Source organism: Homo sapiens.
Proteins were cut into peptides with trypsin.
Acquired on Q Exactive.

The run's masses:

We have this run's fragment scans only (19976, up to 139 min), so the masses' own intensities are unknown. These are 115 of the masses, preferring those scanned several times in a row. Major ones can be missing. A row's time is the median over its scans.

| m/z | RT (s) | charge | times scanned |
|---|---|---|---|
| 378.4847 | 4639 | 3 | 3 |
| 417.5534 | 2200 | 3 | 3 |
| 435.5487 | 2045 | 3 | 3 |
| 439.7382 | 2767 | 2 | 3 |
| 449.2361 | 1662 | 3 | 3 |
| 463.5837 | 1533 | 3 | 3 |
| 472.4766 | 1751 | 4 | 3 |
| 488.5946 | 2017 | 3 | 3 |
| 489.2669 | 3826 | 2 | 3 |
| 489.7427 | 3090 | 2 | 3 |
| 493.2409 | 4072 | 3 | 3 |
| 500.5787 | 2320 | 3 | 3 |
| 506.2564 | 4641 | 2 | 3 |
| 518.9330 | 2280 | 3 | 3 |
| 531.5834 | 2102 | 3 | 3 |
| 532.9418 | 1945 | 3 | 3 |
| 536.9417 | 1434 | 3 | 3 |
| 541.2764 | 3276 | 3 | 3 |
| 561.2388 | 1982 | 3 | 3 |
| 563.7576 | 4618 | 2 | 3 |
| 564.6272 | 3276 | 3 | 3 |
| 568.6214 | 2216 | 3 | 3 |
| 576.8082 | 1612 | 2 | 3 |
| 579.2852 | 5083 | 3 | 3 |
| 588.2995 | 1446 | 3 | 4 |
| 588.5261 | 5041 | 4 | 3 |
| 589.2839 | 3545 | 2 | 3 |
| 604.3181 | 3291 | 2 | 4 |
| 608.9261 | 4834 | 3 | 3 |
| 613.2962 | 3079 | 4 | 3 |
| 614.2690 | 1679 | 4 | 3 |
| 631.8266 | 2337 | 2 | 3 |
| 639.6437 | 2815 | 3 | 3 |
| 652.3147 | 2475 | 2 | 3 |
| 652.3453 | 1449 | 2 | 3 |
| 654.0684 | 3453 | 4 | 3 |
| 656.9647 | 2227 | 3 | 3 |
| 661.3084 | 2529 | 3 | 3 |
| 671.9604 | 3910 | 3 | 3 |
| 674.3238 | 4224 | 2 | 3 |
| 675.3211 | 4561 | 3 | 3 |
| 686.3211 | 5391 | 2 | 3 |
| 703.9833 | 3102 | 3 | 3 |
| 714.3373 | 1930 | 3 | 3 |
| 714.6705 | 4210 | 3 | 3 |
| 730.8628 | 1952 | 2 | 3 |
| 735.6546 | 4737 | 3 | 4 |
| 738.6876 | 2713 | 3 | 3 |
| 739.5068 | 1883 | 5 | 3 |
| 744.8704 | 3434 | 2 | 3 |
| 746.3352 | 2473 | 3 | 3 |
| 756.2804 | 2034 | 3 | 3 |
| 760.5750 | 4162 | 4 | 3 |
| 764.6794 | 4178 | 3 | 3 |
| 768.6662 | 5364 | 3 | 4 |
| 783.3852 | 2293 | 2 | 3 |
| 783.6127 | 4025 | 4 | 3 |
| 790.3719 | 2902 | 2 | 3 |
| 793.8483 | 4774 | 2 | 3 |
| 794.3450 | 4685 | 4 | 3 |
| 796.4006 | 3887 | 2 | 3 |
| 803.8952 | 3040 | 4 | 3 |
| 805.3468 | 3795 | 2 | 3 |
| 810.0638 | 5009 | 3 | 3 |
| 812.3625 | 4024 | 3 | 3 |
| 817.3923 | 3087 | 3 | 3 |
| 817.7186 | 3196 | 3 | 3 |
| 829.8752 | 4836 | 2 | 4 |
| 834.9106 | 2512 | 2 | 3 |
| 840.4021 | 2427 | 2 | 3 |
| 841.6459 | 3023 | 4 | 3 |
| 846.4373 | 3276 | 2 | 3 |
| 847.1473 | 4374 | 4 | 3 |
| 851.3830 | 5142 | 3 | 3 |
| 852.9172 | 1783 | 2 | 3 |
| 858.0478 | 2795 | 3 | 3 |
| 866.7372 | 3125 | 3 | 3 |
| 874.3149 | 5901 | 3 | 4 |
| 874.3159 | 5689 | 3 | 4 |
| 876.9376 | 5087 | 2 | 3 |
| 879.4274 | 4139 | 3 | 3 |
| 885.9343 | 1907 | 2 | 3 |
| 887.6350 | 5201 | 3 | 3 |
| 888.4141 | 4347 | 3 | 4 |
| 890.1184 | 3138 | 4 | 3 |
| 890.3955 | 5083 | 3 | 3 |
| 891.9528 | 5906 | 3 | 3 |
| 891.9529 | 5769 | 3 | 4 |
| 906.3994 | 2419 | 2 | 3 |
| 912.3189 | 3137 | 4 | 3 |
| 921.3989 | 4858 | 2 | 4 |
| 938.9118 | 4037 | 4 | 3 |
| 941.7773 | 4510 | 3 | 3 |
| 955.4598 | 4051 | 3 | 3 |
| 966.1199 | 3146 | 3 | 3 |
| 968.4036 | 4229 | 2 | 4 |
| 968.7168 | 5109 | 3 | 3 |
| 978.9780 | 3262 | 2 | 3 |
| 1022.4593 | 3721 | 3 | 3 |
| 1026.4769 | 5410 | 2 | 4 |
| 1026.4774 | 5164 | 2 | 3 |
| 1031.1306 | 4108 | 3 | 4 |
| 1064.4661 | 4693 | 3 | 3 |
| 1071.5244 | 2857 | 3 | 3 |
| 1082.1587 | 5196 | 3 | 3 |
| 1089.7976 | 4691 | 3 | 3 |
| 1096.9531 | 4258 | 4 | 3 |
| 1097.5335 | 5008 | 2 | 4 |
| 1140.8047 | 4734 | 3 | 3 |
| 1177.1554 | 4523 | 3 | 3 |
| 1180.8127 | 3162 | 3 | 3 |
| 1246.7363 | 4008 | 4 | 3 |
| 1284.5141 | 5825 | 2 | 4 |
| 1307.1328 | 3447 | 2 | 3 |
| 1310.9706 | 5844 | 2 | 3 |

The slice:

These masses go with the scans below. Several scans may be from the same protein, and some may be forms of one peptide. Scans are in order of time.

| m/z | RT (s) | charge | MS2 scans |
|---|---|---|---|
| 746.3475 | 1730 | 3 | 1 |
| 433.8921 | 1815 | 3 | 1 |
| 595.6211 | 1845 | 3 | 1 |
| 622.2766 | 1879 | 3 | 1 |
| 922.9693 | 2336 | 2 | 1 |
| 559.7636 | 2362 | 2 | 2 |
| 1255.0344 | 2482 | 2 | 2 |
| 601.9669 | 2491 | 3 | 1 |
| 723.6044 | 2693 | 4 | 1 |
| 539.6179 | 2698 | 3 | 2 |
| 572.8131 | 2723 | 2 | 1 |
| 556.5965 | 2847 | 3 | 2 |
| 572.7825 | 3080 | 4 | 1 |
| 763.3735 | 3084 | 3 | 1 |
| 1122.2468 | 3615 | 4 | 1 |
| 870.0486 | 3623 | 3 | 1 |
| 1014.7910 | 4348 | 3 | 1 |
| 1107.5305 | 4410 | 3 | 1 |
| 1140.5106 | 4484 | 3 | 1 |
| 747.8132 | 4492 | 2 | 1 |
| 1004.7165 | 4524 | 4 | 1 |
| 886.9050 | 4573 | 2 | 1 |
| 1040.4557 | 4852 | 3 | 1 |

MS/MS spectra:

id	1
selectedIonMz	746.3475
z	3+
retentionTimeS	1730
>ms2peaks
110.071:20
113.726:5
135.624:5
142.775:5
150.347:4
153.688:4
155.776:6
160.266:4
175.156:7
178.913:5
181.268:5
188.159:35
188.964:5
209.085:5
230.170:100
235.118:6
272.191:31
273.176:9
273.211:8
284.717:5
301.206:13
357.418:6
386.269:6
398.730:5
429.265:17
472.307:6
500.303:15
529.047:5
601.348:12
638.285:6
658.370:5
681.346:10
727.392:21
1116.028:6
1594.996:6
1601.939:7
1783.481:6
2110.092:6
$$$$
Peaks accounted for: none made
Leading candidate: unassigned

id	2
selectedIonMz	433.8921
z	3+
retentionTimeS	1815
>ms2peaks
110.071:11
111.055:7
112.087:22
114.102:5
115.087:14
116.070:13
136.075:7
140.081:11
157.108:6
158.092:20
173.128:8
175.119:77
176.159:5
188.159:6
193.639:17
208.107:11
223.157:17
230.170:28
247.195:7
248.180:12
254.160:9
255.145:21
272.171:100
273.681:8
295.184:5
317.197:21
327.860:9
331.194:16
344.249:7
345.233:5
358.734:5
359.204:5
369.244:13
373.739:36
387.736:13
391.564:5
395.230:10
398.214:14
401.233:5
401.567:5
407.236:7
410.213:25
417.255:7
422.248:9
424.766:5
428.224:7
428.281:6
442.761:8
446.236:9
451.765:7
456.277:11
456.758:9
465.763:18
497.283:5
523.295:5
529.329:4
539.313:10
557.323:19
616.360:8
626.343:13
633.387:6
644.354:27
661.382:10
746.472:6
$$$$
Peaks accounted for: 112.087 [R-NH3 immonium]; 157.108 [y1-H2O]; 158.092 [y1-NH3]; 175.119 [y1]; 193.639 [b1++]; 230.170 [tag ion]; 254.160 [y2-H2O]; 255.145 [y2-NH3]; 272.171 [y2]; 331.194 [b4++]; 359.204 [y3]; 387.736 [b5++]; 401.233 [precursor-H3PO4+++]; 401.567 [precursor-H3PO4+++ iso1]; 422.248 [b6-H3PO4++]; 456.277 [b2-NH3]; 465.763 [b7-H3PO4++]; 557.323 [b3-NH3]; 633.387 [a4]; 644.354 [b4-NH3]; 661.382 [b4]
Leading candidate: [TMT6plex]-RSTSLS[Phospho]SPR [low] or [TMT6plex]-RSTSLSS[Phospho]PR [low]
Too few site-determining ions to place the modification firmly.

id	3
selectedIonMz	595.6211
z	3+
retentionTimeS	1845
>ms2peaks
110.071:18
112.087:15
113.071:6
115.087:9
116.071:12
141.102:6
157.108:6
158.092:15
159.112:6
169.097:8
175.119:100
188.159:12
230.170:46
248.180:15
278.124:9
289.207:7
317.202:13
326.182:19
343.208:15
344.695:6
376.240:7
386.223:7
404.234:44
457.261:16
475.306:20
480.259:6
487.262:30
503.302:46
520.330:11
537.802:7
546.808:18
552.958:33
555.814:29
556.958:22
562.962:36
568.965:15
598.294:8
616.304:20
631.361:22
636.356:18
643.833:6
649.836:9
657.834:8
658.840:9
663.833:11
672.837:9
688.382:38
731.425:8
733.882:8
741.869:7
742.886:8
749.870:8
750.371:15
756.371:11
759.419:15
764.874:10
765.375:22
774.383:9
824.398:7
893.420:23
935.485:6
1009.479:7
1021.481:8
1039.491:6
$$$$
Peaks accounted for: 112.087 [R-NH3 immonium]; 141.102 [PA-CO internal]; 157.108 [y1-H2O]; 158.092 [y1-NH3]; 169.097 [PA internal]; 175.119 [y1]; 230.170 [tag ion]; 289.207 [a1]; 317.202 [b1]; 326.182 [y3-NH3]; 343.208 [y3]; 376.240 [a2]; 386.223 [b2-H2O]; 404.234 [b2]; 475.306 [a3]; 487.262 [y5]; 503.302 [b3]; 562.962 [precursor-H3PO4+++]; 598.294 [y6-H2O]; 616.304 [y6]; 631.361 [b4]; 672.837 [b12-H3PO4++]; 688.382 [b5]; 731.425 [a6]; 759.419 [b6]
Leading candidate: [TMT6plex]-SSVQGASS[Phospho]REGSPAR [low] or [TMT6plex]-SSVQGAS[Phospho]SREGSPAR [low]
Too few site-determining ions to place the modification firmly.

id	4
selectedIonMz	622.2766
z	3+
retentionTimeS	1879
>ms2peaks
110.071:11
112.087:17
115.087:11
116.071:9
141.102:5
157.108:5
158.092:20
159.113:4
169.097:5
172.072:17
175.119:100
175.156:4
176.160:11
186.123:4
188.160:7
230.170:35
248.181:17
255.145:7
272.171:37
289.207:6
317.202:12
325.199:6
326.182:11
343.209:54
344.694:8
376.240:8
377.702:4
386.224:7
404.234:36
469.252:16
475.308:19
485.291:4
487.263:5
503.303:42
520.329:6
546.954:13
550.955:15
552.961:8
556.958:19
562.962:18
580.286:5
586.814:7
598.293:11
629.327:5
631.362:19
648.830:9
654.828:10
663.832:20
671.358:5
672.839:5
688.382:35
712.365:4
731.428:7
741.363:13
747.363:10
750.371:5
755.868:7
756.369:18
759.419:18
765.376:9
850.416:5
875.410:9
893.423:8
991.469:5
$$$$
Peaks accounted for: 112.087 [R-NH3 immonium]; 141.102 [PA-CO internal]; 157.108 [y1-H2O]; 158.092 [y1-NH3]; 169.097 [PA internal]; 175.119 [y1]; 230.170 [tag ion]; 289.207 [a1]; 317.202 [b1]; 325.199 [y3-H2O]; 326.182 [y3-NH3]; 343.209 [y3]; 376.240 [a2]; 377.702 [y7-H3PO4++]; 386.224 [b2-H2O]; 404.234 [b2]; 469.252 [y5-H3PO4]; 475.308 [a3]; 485.291 [b3-H2O]; 503.303 [b3]; 598.293 [y6-H3PO4]; 629.327 [b11-H3PO4++]; 631.362 [b4]; 671.358 [b5-NH3]; 688.382 [b5]; 731.428 [a6]; 759.419 [b6]
Leading candidate: [TMT6plex]-SSVQGASS[Phospho]REGS[Phospho]PAR [medium] or [TMT6plex]-SSVQGAS[Phospho]SREGS[Phospho]PAR [very low]
Too few site-determining ions to place the modification firmly.

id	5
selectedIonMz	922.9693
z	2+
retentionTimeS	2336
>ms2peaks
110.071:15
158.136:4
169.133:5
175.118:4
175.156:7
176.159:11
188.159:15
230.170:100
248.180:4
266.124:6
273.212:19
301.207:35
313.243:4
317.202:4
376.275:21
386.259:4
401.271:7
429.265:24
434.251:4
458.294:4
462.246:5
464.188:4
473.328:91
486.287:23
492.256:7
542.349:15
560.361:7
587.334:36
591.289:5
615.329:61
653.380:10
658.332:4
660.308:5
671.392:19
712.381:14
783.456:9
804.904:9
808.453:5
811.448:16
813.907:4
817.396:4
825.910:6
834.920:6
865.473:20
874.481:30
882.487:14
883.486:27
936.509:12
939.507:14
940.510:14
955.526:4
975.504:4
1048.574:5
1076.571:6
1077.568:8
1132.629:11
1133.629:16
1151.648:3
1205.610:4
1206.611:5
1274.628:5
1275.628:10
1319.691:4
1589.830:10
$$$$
Peaks accounted for: 110.071 [H immonium]; 230.170 [tag ion]; 266.124 [AGH internal]; 273.212 [a1]; 301.207 [b1]; 376.275 [y1]; 401.271 [a2]; 429.265 [b2]; 458.294 [a3]; 462.246 [PVAGH internal]; 473.328 [y2]; 486.287 [b3]; 542.349 [y3-H3PO4]; 587.334 [a4]; 591.289 [PVAGHE internal]; 615.329 [b4]; 671.392 [y4-H3PO4]; 712.381 [b5]; 783.456 [a6]; 808.453 [y5-H3PO4]; 811.448 [b6]; 882.487 [b7]; 936.509 [y7-H3PO4]; 939.507 [b8]; 940.510 [b8 iso1]; 1048.574 [a9]; 1076.571 [b9]; 1077.568 [b9 iso1]; 1132.629 [y9-H3PO4]; 1205.610 [b10]; 1206.611 [b10 iso1]; 1274.628 [b11-H3PO4]
Leading candidate: [TMT6plex]-AQGEPVAGHES[Phospho]PK[TMT6plex] [high]

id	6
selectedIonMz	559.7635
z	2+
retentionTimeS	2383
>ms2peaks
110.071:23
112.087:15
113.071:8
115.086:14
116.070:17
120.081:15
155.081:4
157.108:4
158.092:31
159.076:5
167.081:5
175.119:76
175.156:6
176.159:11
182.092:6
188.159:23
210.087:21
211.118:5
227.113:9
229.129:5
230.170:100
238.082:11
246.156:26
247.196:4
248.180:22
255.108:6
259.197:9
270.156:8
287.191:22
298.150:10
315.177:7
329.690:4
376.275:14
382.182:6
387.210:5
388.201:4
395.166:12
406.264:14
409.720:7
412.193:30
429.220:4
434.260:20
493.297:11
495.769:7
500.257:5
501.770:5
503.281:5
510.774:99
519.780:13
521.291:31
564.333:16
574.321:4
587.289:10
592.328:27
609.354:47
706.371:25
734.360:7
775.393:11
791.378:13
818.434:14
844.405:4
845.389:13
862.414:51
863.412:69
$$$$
Peaks accounted for: 112.087 [R-NH3 immonium]; 120.081 [F immonium]; 157.108 [y1-H2O]; 158.092 [y1-NH3]; 159.076 [SA internal]; 175.119 [y1]; 229.129 [y2-NH3]; 230.170 [tag ion]; 246.156 [y2]; 259.197 [a1]; 287.191 [b1]; 315.177 [y3-H3PO4]; 406.264 [a2]; 429.220 [y4-H3PO4]; 434.260 [b2]; 493.297 [a3]; 500.257 [y5-H3PO4]; 503.281 [b3-H2O]; 510.774 [precursor-H3PO4++]; 521.291 [b3]; 564.333 [a4]; 574.321 [b4-H2O]; 587.289 [y6-H3PO4]; 592.328 [b4]; 706.371 [b5]; 734.360 [y7-H3PO4]; 775.393 [b6-H3PO4]
Leading candidate: [TMT6plex]-GFSANS[Phospho]AR [high]

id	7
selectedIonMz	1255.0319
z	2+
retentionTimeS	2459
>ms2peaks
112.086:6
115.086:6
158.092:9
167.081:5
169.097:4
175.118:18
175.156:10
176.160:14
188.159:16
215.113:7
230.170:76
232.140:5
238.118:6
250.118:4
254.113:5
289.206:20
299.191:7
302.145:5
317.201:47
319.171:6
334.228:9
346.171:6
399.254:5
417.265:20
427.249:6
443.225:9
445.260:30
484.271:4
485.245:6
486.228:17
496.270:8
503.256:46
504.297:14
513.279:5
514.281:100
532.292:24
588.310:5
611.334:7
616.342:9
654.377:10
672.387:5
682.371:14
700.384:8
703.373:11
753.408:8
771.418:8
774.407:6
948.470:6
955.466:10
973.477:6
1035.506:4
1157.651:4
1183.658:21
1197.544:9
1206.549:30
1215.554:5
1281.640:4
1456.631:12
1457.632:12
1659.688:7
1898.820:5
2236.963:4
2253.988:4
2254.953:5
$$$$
Peaks accounted for: 112.086 [R-NH3 immonium]; 158.092 [y1-NH3]; 169.097 [PA internal]; 175.118 [y1]; 215.113 [y2-NH3]; 230.170 [tag ion]; 232.140 [y2]; 289.206 [a1]; 302.145 [y3-NH3]; 317.201 [b1]; 319.171 [y3]; 417.265 [a2]; 427.249 [b2-H2O]; 445.260 [b2]; 485.245 [y5-H2O]; 486.228 [y5-NH3]; 503.256 [y5]; 504.297 [a3]; 514.281 [b3-H2O]; 532.292 [b3]; 611.334 [b4-H2O]; 616.342 [y6]; 672.387 [a5]; 682.371 [b5-H2O]; 700.384 [b5]; 703.373 [y7]; 753.408 [b6-H2O]; 771.418 [b6]; 774.407 [y8]; 948.470 [y10]; 955.466 [b8-H3PO4]; 1035.506 [y11]; 1456.631 [y15]; 1457.632 [y15 iso1]; 2236.963 [b22-H3PO4]
Leading candidate: [TMT6plex]-SQSPAAS[Phospho]DC[Carbamidomethyl]SSSSSSASLPSSGR [low] or [TMT6plex]-SQSPAASDC[Carbamidomethyl]S[Phospho]SSSSSASLPSSGR [very low] or [TMT6plex]-SQSPAASDC[Carbamidomethyl]SSS[Phospho]SSSASLPSSGR [very low] or [TMT6plex]-SQSPAASDC[Carbamidomethyl]SS[Phospho]SSSSASLPSSGR [very low]
Too few site-determining ions to place the modification firmly.

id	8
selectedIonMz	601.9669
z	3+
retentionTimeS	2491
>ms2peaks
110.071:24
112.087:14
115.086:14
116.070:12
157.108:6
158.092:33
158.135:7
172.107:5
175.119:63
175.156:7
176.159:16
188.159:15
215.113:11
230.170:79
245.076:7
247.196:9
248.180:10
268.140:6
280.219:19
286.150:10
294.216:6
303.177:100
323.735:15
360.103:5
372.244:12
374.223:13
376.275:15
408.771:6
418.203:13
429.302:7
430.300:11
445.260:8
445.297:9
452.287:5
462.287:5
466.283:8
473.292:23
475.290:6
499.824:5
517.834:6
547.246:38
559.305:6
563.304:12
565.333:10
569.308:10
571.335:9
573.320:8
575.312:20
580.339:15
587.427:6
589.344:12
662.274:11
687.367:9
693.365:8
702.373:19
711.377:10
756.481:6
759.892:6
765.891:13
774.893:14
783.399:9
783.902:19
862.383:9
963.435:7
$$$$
Peaks accounted for: 112.087 [R-NH3 immonium]; 157.108 [y1-H2O]; 158.092 [y1-NH3]; 175.119 [y1]; 215.113 [y2-NH3]; 230.170 [tag ion]; 245.076 [DE internal]; 286.150 [y3-NH3]; 294.216 [b1++]; 303.177 [y3]; 360.103 [DED internal]; 372.244 [b3-H3PO4++]; 418.203 [y4]; 466.283 [b5-H3PO4++]; 547.246 [y5]; 563.304 [b6-NH3++]; 569.308 [precursor-H3PO4+++]; 580.339 [b7-H3PO4++]; 587.427 [b1]; 662.274 [y6]; 702.373 [b9-H3PO4++]; 862.383 [y8]; 963.435 [y9]
Leading candidate: [TMT6plex]-K[TMT6plex]SS[Phospho]TSIDEDAGR [fairly high] or [TMT6plex]-K[TMT6plex]S[Phospho]STSIDEDAGR [very low]
Too few site-determining ions to place the modification firmly.

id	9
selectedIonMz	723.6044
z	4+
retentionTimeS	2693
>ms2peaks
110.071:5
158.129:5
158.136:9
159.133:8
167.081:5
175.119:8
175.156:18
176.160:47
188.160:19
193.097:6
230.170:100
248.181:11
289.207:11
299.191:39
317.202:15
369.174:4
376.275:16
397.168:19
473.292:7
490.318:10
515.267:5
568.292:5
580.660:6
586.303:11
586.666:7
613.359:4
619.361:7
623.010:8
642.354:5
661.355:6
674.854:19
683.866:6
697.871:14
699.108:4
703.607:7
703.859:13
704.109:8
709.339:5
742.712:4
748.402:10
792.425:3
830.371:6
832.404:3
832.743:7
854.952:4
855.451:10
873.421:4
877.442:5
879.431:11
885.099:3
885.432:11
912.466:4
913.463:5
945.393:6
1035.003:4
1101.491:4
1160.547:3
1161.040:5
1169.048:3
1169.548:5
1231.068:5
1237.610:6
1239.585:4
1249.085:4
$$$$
Peaks accounted for: 230.170 [tag ion]; 369.174 [a1]; 376.275 [y1]; 397.168 [b1]; 473.292 [y2-NH3]; 490.318 [y2]; 568.292 [b4-H3PO4]; 619.361 [y3]; 623.010 [y9+++]; 661.355 [y10+++]; 697.871 [y7++]; 699.108 [precursor-H3PO4++++]; 742.712 [y12+++]; 748.402 [y4]; 832.404 [y15+++]; 832.743 [y15+++ iso1]; 877.442 [y5]
Leading candidate: [TMT6plex]-S[Phospho]PGDEDDK[TMT6plex]DC[Carbamidomethyl]K[TMT6plex]EEENK[TMT6plex] [fairly high]

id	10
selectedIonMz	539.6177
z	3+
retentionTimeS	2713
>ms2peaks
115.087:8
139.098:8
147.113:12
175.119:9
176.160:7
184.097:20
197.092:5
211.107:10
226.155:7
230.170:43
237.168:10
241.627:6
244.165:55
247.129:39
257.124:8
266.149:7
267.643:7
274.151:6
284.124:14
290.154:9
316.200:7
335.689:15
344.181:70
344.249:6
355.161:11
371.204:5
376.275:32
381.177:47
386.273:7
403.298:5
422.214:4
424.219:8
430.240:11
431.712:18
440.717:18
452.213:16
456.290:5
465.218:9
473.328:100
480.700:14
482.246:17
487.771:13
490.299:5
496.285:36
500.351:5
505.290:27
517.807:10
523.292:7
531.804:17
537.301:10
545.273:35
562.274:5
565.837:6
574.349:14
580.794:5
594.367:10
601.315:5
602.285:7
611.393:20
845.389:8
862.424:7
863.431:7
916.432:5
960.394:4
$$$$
Peaks accounted for: none made
Leading candidate: no reliable match

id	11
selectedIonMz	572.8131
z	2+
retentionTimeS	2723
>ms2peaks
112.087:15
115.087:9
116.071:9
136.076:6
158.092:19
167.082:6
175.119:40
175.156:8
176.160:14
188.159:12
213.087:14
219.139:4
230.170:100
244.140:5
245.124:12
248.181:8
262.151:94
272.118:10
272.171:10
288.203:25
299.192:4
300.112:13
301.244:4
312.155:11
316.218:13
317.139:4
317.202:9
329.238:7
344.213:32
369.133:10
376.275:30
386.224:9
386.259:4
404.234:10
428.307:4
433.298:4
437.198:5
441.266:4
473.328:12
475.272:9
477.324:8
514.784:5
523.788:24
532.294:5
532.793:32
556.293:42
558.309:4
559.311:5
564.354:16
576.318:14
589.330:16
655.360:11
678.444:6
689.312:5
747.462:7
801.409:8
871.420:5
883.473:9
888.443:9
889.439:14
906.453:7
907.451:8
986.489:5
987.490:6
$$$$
Peaks accounted for: 112.087 [R-NH3 immonium]; 158.092 [y1-NH3]; 175.119 [y1]; 230.170 [tag ion]; 244.140 [y2-H2O]; 245.124 [y2-NH3]; 262.151 [y2]; 312.155 [PDV internal]; 316.218 [a1]; 344.213 [b1]; 441.266 [b2]; 556.293 [b3]; 589.330 [y5]; 655.360 [b4]; 801.409 [y7]; 883.473 [b6]
Leading candidate: [TMT6plex]-NPDVLDSR [high]

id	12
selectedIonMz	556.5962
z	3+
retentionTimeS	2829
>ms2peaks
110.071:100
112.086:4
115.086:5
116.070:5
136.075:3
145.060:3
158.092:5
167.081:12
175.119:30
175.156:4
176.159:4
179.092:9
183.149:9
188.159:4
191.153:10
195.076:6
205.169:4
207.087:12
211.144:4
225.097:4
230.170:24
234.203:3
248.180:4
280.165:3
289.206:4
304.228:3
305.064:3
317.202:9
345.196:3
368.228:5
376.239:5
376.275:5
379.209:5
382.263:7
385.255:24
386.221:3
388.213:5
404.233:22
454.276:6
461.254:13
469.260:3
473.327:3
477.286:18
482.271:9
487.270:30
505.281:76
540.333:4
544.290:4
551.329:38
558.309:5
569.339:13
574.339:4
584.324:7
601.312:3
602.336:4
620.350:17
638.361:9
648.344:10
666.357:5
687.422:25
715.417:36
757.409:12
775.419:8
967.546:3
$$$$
Peaks accounted for: 110.071 [H immonium]; 112.086 [R-NH3 immonium]; 158.092 [y1-NH3]; 175.119 [y1]; 183.149 [PL-CO internal]; 211.144 [PL internal]; 230.170 [tag ion]; 289.206 [a1]; 305.064 [HS[Phospho] internal]; 317.202 [b1]; 368.228 [y3-NH3]; 376.239 [a2]; 385.255 [y3]; 386.221 [b2-H2O]; 404.233 [b2]; 454.276 [y4-H3PO4]; 461.254 [b7-H3PO4++]; 477.286 [a3]; 487.270 [b3-H2O]; 505.281 [b3]; 551.329 [y5-H3PO4]; 574.339 [a4]; 584.324 [b4-H2O]; 602.336 [b4]; 687.422 [a5]; 715.417 [b5]
Leading candidate: [TMT6plex]-SSTPLHS[Phospho]PS[Phospho]PIR [fairly high] or [TMT6plex]-SST[Phospho]PLHSPS[Phospho]PIR [very low]
Too few site-determining ions to place the modification firmly.

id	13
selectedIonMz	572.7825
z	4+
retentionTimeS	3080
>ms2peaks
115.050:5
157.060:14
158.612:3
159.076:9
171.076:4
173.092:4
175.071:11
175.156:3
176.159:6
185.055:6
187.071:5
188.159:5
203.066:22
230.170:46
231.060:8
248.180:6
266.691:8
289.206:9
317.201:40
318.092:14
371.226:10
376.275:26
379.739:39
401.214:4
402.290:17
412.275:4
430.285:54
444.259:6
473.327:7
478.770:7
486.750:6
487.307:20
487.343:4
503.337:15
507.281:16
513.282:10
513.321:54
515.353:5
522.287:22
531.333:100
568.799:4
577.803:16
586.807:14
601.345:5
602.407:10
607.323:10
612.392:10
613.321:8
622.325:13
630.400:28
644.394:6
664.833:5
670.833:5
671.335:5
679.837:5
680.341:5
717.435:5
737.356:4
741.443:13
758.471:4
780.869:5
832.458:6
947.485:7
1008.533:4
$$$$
Peaks accounted for: 159.076 [DA-CO internal]; 175.071 [SD-CO internal]; 185.055 [SD-H2O internal]; 187.071 [DA internal]; 203.066 [SD internal]; 230.170 [tag ion]; 231.060 [DD internal]; 266.691 [y2++]; 289.206 [a1]; 317.201 [b1]; 318.092 [SDD internal]; 371.226 [y4-NH3++]; 376.275 [y1]; 379.739 [y4++]; 402.290 [a2]; 412.275 [b2-H2O]; 430.285 [b2]; 444.259 [y5++]; 478.770 [y6-H3PO4++]; 503.337 [a3]; 513.321 [b3-H2O]; 515.353 [y2-NH3]; 522.287 [y7-H3PO4++]; 531.333 [b3]; 586.807 [y8-H3PO4++]; 602.407 [a4]; 612.392 [b4-H2O]; 622.325 [y9-H3PO4++]; 630.400 [b4]; 644.394 [y3-NH3]; 679.837 [y10-H3PO4++]; 680.341 [y10-H3PO4++ iso1]; 717.435 [b5]; 737.356 [y11-H3PO4++]; 741.443 [y4-NH3]; 758.471 [y4]; 780.869 [y12-H3PO4++]; 832.458 [b6]; 947.485 [b7]
Leading candidate: [TMT6plex]-SLTVSDDAESS[Phospho]EPERK[TMT6plex] [fairly high] or [TMT6plex]-SLTVSDDAES[Phospho]SEPERK[TMT6plex] [very low]
Too few site-determining ions to place the modification firmly.

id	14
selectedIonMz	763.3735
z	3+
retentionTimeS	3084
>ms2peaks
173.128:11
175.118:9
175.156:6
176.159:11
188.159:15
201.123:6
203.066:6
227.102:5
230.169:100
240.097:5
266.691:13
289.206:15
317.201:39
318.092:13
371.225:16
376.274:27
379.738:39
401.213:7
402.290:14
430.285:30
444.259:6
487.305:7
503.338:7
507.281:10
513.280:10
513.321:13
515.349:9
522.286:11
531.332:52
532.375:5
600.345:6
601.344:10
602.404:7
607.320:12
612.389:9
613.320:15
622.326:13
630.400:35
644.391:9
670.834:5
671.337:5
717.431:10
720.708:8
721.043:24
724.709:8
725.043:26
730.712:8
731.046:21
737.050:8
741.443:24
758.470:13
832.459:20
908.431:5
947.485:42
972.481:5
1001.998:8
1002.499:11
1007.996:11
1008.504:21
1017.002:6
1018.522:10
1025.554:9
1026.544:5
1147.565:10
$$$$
The same neutral mass as scan 13, in a different charge state and at about the same time. The peaks in common include scan 13's b5, b6, b7, y1, y2++, y4, y4++ and y5++.
Peaks accounted for: 173.128 [TV-CO internal]; 201.123 [TV internal]; 203.066 [SD internal]; 227.102 [EP internal]; 230.169 [tag ion]; 266.691 [y2++]; 289.206 [a1]; 317.201 [b1]; 318.092 [SDD internal]; 371.225 [y4-NH3++]; 376.274 [y1]; 379.738 [y4++]; 402.290 [a2]; 430.285 [b2]; 444.259 [y5++]; 503.338 [a3]; 513.321 [b3-H2O]; 515.349 [y2-NH3]; 522.286 [y7-H3PO4++]; 531.332 [b3]; 532.375 [y2]; 602.404 [a4]; 612.389 [b4-H2O]; 622.326 [y9-H3PO4++]; 630.400 [b4]; 644.391 [y3-NH3]; 717.431 [b5]; 730.712 [precursor-H3PO4+++]; 731.046 [precursor-H3PO4+++ iso1]; 741.443 [y4-NH3]; 758.470 [y4]; 832.459 [b6]; 947.485 [b7]; 1018.522 [b8]; 1147.565 [b9]
Leading candidate: [TMT6plex]-SLTVSDDAESS[Phospho]EPERK[TMT6plex] [low] or [TMT6plex]-SLTVSDDAES[Phospho]SEPERK[TMT6plex] [low]
Too few site-determining ions to place the modification firmly.

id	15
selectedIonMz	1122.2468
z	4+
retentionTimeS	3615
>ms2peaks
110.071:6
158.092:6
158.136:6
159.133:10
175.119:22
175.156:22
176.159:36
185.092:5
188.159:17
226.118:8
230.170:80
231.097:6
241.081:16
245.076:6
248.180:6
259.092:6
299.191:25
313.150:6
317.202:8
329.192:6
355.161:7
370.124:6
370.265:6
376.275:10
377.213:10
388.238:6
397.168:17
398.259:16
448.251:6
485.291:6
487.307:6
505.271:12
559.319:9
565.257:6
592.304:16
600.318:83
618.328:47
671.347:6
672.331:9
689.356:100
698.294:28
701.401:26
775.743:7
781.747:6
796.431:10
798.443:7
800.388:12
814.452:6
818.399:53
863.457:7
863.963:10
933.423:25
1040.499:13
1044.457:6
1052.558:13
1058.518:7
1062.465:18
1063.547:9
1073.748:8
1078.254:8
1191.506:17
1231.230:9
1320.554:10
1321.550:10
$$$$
Peaks accounted for: 158.092 [y1-NH3]; 175.119 [y1]; 185.092 [PS internal]; 230.170 [tag ion]; 231.097 [EE-CO internal]; 241.081 [EE-H2O internal]; 245.076 [ED internal]; 259.092 [EE internal]; 313.150 [PSGA internal]; 377.213 [y3]; 397.168 [b1]; 398.259 [b2-H3PO4]; 448.251 [y4]; 485.291 [b3-H3PO4]; 487.307 [K[TMT6plex]E internal]; 505.271 [y5]; 565.257 [b3-H2O]; 592.304 [y6]; 600.318 [b4-H3PO4]; 671.347 [y7-H2O]; 672.331 [y7-NH3]; 689.356 [y7]; 698.294 [b4]; 701.401 [VEDK[TMT6plex] internal]; 796.431 [b6-H3PO4]; 800.388 [y8-H2O]; 818.399 [y8]; 933.423 [y9]; 1040.499 [b8-H3PO4]; 1044.457 [y10-H2O]; 1062.465 [y10]; 1191.506 [y11]; 1320.554 [y12]; 1321.550 [y12 iso1]
Leading candidate: [TMT6plex]-S[Phospho]VSDPVEDK[TMT6plex]K[TMT6plex]EQES[Phospho]DEEEEEEEEDEPSGATTR [medium] or [TMT6plex]-SVS[Phospho]DPVEDK[TMT6plex]K[TMT6plex]EQES[Phospho]DEEEEEEEEDEPSGATTR [very low]
Too few site-determining ions to place the modification firmly.

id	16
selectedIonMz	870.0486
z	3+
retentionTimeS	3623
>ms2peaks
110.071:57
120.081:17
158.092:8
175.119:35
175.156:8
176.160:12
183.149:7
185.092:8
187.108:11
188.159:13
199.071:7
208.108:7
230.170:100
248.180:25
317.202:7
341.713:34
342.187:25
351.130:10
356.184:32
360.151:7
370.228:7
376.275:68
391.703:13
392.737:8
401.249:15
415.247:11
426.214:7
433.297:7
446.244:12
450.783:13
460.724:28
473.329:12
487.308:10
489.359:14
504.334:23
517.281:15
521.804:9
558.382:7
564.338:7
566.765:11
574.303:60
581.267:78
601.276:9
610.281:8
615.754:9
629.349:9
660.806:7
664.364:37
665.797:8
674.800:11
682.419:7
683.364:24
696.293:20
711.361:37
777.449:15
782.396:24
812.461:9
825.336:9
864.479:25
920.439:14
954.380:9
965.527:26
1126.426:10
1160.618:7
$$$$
Peaks accounted for: 110.071 [H immonium]; 230.170 [tag ion]; 317.202 [b1]; 356.184 [b5++]; 376.275 [y1]; 391.703 [b6++]; 426.214 [b7-H3PO4++]; 446.244 [b2]; 487.308 [y2-NH3]; 504.334 [y2]; 517.281 [b3]; 574.303 [b4]; 615.754 [b10-H3PO4++]; 664.364 [y3]; 683.364 [a5]; 711.361 [b5]; 777.449 [y4]; 782.396 [b6]; 864.479 [y5]; 965.527 [y6]
Leading candidate: [TMT6plex]-SEAGHAS[Phospho]S[Phospho]PDSEVTSLC[Carbamidomethyl]QK[TMT6plex] [fairly high]

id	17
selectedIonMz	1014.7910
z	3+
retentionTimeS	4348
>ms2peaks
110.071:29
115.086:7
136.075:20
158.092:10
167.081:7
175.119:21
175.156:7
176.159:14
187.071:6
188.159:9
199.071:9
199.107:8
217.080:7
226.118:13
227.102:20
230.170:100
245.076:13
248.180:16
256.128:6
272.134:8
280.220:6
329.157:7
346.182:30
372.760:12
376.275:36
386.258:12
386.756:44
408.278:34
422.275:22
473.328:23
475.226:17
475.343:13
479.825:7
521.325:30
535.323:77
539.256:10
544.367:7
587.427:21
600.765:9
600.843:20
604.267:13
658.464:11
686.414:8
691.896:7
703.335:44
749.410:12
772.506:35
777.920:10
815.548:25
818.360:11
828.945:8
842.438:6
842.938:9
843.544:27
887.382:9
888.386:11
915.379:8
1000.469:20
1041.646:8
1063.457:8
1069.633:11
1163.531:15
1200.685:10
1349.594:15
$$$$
Peaks accounted for: 136.075 [Y immonium]; 158.092 [y1-NH3]; 175.119 [y1]; 187.071 [GE internal]; 199.107 [PE-CO internal]; 227.102 [PE internal]; 230.170 [tag ion]; 272.134 [y2-NH3]; 329.157 [y3-NH3]; 346.182 [y3]; 386.756 [b3++]; 422.275 [b4++]; 475.226 [y4]; 535.323 [b6++]; 587.427 [b1]; 600.843 [b7++]; 604.267 [y5]; 658.464 [b2]; 691.896 [b9-H3PO4++]; 703.335 [y6]; 749.410 [b10-H3PO4++]; 772.506 [b3]; 777.920 [b11-H3PO4++]; 815.548 [a4]; 818.360 [y7]; 842.438 [b12-H3PO4++]; 842.938 [b12-H3PO4++ iso1]; 843.544 [b4]; 887.382 [y8-H3PO4]; 1000.469 [y9-H3PO4]; 1041.646 [a6]; 1069.633 [b6]; 1163.531 [y10-H3PO4]; 1200.685 [b7]; 1349.594 [y12-H3PO4]
Leading candidate: [TMT6plex]-K[TMT6plex]ANAPEMLS[Phospho]DGEYIS[Phospho]DVEEGNR [high]

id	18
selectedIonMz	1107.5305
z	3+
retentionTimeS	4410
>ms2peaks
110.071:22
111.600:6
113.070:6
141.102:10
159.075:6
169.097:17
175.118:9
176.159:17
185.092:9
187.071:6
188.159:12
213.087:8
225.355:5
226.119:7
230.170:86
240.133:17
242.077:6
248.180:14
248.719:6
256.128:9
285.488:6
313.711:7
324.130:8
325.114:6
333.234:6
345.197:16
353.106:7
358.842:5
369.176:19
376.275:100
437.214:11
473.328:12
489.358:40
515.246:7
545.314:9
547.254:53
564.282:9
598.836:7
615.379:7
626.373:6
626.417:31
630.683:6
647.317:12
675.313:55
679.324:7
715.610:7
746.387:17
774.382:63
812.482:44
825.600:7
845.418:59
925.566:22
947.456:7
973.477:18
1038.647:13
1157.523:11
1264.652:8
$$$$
Peaks accounted for: 110.071 [H immonium]; 141.102 [PA-CO internal]; 159.075 [GE-CO internal]; 169.097 [PA internal]; 187.071 [GE internal]; 230.170 [tag ion]; 240.133 [PAA internal]; 313.711 [y3++]; 324.130 [GEH internal]; 345.197 [b1]; 369.176 [PAAE internal]; 376.275 [y1]; 437.214 [LGEH internal]; 489.358 [y2]; 547.254 [b3]; 626.417 [y3]; 647.317 [a4]; 675.313 [b4]; 746.387 [a5]; 774.382 [b5]; 812.482 [y5]; 845.418 [b6]; 925.566 [y6]; 973.477 [b7]; 1038.647 [y7]; 1157.523 [b9-H2O]
Leading candidate: [TMT6plex]-DSDQVAQSDGEES[Phospho]PAAEEQLLGEHIK[TMT6plex] [low] or [TMT6plex]-DSDQVAQS[Phospho]DGEESPAAEEQLLGEHIK[TMT6plex] [very low]
Too few site-determining ions to place the modification firmly.

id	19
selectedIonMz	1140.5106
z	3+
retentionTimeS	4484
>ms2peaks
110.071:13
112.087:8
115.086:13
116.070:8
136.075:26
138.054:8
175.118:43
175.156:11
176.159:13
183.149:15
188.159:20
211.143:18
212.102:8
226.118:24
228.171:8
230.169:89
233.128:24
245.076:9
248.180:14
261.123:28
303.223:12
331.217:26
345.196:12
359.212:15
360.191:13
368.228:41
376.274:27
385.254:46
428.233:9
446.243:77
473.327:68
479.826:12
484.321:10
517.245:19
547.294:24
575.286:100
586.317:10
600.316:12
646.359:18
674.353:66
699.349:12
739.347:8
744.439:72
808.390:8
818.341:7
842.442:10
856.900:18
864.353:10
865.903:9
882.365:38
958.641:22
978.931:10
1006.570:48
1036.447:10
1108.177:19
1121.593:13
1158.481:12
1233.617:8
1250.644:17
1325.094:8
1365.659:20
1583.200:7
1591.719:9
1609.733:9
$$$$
Peaks accounted for: 112.087 [R-NH3 immonium]; 136.075 [Y immonium]; 175.118 [y1]; 183.149 [PL-CO internal]; 211.143 [PL internal]; 226.118 [PAG internal]; 230.169 [tag ion]; 233.128 [PY-CO internal]; 245.076 [DE internal]; 261.123 [PY internal]; 303.223 [a1]; 331.217 [b1]; 360.191 [YVP internal]; 368.228 [y3-NH3]; 385.254 [y3]; 428.233 [b2-H2O]; 446.243 [b2]; 484.321 [y4]; 547.294 [a3]; 575.286 [b3]; 600.316 [b10++]; 646.359 [a4]; 674.353 [b4]; 699.349 [b12-H3PO4++]; 744.439 [y6]; 842.442 [b6]; 856.900 [b15-H3PO4++]; 978.931 [b17-H3PO4++]; 1006.570 [y8]; 1036.447 [b18-H3PO4++]; 1121.593 [y9]; 1158.481 [b20-H3PO4++]; 1233.617 [y10-NH3]; 1250.644 [y10]; 1365.659 [y11]; 1591.719 [y13-H2O]; 1609.733 [y13]
Leading candidate: [TMT6plex]-TDEVPAGGSRS[Phospho]EAEDEDDEDYVPYVPLR [medium] or [TMT6plex]-TDEVPAGGS[Phospho]RSEAEDEDDEDYVPYVPLR [very low]
Too few site-determining ions to place the modification firmly.

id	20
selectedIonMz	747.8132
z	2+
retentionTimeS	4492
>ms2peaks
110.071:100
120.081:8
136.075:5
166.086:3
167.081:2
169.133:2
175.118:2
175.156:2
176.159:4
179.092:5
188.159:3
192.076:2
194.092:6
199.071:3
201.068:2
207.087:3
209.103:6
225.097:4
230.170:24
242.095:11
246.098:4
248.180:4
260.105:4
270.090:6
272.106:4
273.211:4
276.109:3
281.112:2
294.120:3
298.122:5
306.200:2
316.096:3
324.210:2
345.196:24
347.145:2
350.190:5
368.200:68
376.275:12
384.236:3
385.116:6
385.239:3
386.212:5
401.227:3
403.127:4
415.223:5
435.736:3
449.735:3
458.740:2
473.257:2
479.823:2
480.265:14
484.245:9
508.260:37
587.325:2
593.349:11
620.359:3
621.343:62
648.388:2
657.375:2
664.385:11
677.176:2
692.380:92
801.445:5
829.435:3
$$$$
Peaks accounted for: 110.071 [H immonium]; 120.081 [F immonium]; 136.075 [Y immonium]; 166.086 [y1]; 209.103 [AH internal]; 230.170 [tag ion]; 281.112 [y2]; 345.196 [b1]; 415.223 [b5++]; 449.735 [b6-H3PO4++]; 480.265 [a2]; 508.260 [b2]; 593.349 [a3]; 621.343 [b3]; 664.385 [a4]; 692.380 [b4]; 801.445 [a5]; 829.435 [b5]
Leading candidate: [TMT6plex]-DYLAHS[Phospho]SMDF [low] or [TMT6plex]-DYLAHSS[Phospho]MDF [low]
Too few site-determining ions to place the modification firmly.

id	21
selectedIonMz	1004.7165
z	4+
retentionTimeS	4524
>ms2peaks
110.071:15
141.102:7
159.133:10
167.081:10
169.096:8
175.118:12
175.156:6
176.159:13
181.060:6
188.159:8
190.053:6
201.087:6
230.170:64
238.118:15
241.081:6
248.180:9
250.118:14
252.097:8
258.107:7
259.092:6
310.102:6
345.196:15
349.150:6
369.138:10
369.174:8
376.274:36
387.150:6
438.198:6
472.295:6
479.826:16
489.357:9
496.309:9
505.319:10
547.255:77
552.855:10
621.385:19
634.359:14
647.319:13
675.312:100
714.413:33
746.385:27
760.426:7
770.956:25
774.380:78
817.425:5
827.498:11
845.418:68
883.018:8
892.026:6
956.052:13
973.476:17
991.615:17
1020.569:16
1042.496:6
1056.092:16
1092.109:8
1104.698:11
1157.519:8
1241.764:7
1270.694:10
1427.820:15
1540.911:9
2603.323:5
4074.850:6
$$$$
Peaks accounted for: 110.071 [H immonium]; 141.102 [PA-CO internal]; 169.096 [PA internal]; 201.087 [AE internal]; 230.170 [tag ion]; 241.081 [EE-H2O internal]; 258.107 [EQ internal]; 259.092 [EE internal]; 345.196 [b1]; 369.138 [EEQ-H2O internal]; 369.174 [PAAE internal]; 376.274 [y1]; 387.150 [EEQ internal]; 496.309 [y4++]; 505.319 [y2]; 547.255 [b3]; 552.855 [y5++]; 621.385 [y6++]; 634.359 [y3]; 647.319 [a4]; 675.312 [b4]; 714.413 [y8++]; 746.385 [a5]; 760.426 [y16+++]; 770.956 [y9++]; 774.380 [b5]; 817.425 [a6]; 827.498 [y10++]; 845.418 [b6]; 883.018 [y11-NH3++]; 956.052 [y12++]; 973.476 [b7]; 991.615 [y4]; 1020.569 [y13++]; 1042.496 [b8-H3PO4]; 1056.092 [y14++]; 1104.698 [y5]; 1157.519 [b9-H3PO4]; 1241.764 [y6]; 1427.820 [y8]; 1540.911 [y9]
Leading candidate: [TMT6plex]-DSDQVAQS[Phospho]DGEES[Phospho]PAAEEQLLGEHIK[TMT6plex]EEK[TMT6plex] [fairly high]

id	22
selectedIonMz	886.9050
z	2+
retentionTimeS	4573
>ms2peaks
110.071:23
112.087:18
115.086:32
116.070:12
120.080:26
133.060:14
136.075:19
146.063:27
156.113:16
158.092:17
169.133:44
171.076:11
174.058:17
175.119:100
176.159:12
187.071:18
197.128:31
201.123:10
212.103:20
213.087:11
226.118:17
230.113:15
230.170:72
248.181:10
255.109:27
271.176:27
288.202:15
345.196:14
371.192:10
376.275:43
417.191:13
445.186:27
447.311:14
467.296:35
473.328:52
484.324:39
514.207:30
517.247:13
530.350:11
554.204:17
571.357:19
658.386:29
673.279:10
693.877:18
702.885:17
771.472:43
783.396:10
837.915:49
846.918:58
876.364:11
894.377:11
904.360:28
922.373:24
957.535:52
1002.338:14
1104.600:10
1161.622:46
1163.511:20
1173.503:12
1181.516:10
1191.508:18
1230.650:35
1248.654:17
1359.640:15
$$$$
Peaks accounted for: 112.087 [R-NH3 immonium]; 120.080 [F immonium]; 146.063 [a1]; 158.092 [y1-NH3]; 169.133 [PV-CO internal]; 174.058 [b1]; 175.119 [y1]; 187.071 [GE internal]; 197.128 [PV internal]; 201.123 [IS internal]; 271.176 [y2-NH3]; 288.202 [y2]; 371.192 [SSPV internal]; 417.191 [a3]; 445.186 [b3]; 467.296 [y4-NH3]; 484.324 [y4]; 514.207 [b4-H3PO4]; 571.357 [y5]; 658.386 [y6]; 693.877 [y13-H3PO4++]; 771.472 [y7]; 837.915 [precursor-H3PO4++]; 904.360 [b8-H3PO4]; 957.535 [y9]; 1002.338 [b8]; 1104.600 [y10]; 1161.622 [y11]; 1191.508 [b11-H3PO4]; 1230.650 [y12-H3PO4]
Leading candidate: [Acetyl]-MDRS[Phospho]GFGEISSPVIR [high]

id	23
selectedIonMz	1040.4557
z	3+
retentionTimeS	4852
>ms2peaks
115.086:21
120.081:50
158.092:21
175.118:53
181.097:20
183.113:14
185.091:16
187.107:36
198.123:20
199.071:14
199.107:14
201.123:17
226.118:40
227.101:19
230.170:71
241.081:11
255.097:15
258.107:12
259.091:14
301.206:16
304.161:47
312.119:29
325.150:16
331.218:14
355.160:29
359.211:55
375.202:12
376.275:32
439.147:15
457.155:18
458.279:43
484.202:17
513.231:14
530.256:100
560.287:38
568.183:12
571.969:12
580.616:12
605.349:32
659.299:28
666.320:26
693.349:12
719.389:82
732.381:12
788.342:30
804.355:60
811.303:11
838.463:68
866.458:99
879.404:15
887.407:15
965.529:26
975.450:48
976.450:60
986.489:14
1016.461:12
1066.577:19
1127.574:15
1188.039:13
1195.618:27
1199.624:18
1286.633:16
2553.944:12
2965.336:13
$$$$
Peaks accounted for: 120.081 [F immonium]; 158.092 [y1-NH3]; 175.118 [y1]; 183.113 [VT-H2O internal]; 198.123 [PQ-CO internal]; 199.107 [EP-CO internal]; 201.123 [VT internal]; 226.118 [PQ internal]; 227.101 [EP internal]; 230.170 [tag ion]; 241.081 [EE-H2O internal]; 258.107 [QE internal]; 259.091 [EE internal]; 304.161 [y2]; 331.218 [a1]; 355.160 [EPQ internal]; 359.211 [b1]; 458.279 [b2]; 484.202 [EPQE internal]; 513.231 [y4-NH3]; 530.256 [y4]; 605.349 [b3]; 659.299 [y5]; 719.389 [b5]; 788.342 [y6]; 838.463 [a6]; 866.458 [b6]; 887.407 [y7]; 965.529 [b7]; 1016.461 [y8]; 1066.577 [b8]; 1195.618 [b9]
Leading candidate: [TMT6plex]-EVFGGFVTEPQEES[Phospho]EEEVEEPEER [high]

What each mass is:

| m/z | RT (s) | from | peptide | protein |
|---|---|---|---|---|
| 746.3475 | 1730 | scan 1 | no label | - |
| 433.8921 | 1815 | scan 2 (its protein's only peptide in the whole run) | [TMT6plex]-RSTSLS[Phospho]SPR (site uncertain) | TOPORS (rests on one peptide) |
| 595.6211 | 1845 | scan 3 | [TMT6plex]-SSVQGASS[Phospho]REGSPAR (site uncertain) | BAG3 |
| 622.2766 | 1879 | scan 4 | [TMT6plex]-SSVQGASS[Phospho]REGS[Phospho]PAR (site uncertain) | BAG3 |
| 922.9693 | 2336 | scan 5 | [TMT6plex]-AQGEPVAGHES[Phospho]PK[TMT6plex] | SEC31A |
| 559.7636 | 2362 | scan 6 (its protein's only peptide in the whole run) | [TMT6plex]-GFSANS[Phospho]AR | KRT6A (or a close relative), a contaminant (rests on one peptide) |
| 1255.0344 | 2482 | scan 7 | [TMT6plex]-SQSPAAS[Phospho]DC[Carbamidomethyl]SSSSSSASLPSSGR (site uncertain) | BAG3 |
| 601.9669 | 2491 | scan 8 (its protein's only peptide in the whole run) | [TMT6plex]-K[TMT6plex]SS[Phospho]TSIDEDAGR (site uncertain) | PCLO (rests on one peptide) |
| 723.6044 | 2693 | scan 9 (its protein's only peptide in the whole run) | [TMT6plex]-S[Phospho]PGDEDDK[TMT6plex]DC[Carbamidomethyl]K[TMT6plex]EEENK[TMT6plex] | HDGFL3 (rests on one peptide) |
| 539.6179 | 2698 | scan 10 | no label | - |
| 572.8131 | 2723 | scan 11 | [TMT6plex]-NPDVLDSR | BOD1L1 |
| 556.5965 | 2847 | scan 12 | [TMT6plex]-SSTPLHS[Phospho]PS[Phospho]PIR (site uncertain) | BAG3 |
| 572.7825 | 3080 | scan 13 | [TMT6plex]-SLTVSDDAESS[Phospho]EPERK[TMT6plex] (site uncertain) | BOD1L1 |
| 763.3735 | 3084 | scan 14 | [TMT6plex]-SLTVSDDAESS[Phospho]EPERK[TMT6plex] (site uncertain) | BOD1L1 |
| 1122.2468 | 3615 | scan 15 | [TMT6plex]-S[Phospho]VSDPVEDK[TMT6plex]K[TMT6plex]EQES[Phospho]DEEEEEEEEDEPSGATTR (site uncertain) | BOD1L1 |
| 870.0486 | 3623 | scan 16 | [TMT6plex]-SEAGHAS[Phospho]S[Phospho]PDSEVTSLC[Carbamidomethyl]QK[TMT6plex] | ZCCHC8 |
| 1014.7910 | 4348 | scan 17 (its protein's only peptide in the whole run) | [TMT6plex]-K[TMT6plex]ANAPEMLS[Phospho]DGEYIS[Phospho]DVEEGNR | ANK3 (rests on one peptide) |
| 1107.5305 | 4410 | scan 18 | [TMT6plex]-DSDQVAQSDGEES[Phospho]PAAEEQLLGEHIK[TMT6plex] (site uncertain) | SEC31A |
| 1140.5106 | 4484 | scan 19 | [TMT6plex]-TDEVPAGGSRS[Phospho]EAEDEDDEDYVPYVPLR (site uncertain) | DDX41 |
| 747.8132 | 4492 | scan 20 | [TMT6plex]-DYLAHS[Phospho]SMDF (site uncertain) | DDX41 |
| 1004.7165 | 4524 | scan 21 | [TMT6plex]-DSDQVAQS[Phospho]DGEES[Phospho]PAAEEQLLGEHIK[TMT6plex]EEK[TMT6plex] | SEC31A |
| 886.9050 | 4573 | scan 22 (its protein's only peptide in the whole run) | [Acetyl]-MDRS[Phospho]GFGEISSPVIR | NUP107 (rests on one peptide) |
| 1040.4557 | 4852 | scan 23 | [TMT6plex]-EVFGGFVTEPQEES[Phospho]EEEVEEPEER | G3BP1 |

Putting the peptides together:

- Scans 3, 4, 7 and 12: 3 peptides of BAG family molecular chaperone regulator 3 (BAG3, O95817). These scans cover residues 171-193 and 268-294 of its 575 residues.
- Scans 5, 18 and 21: 3 peptides of Protein transport protein Sec31A (SEC31A, O94979). These scans cover residues 520-548 and 789-801 of its 1220 residues.
- Scans 11, 13, 14 and 15: 3 peptides of Biorientation of chromosomes in cell division protein 1-like 1 (BOD1L1, Q8NFC6). These scans cover residues 2787-2794, 2954-2969 and 2973-3004 of its 3051 residues.
- Scans 19 and 20: 2 peptides of Probable ATP-dependent RNA helicase DDX41 (DDX41, Q9UJV9). These scans cover residues 13-40 and 613-622 of its 622 residues.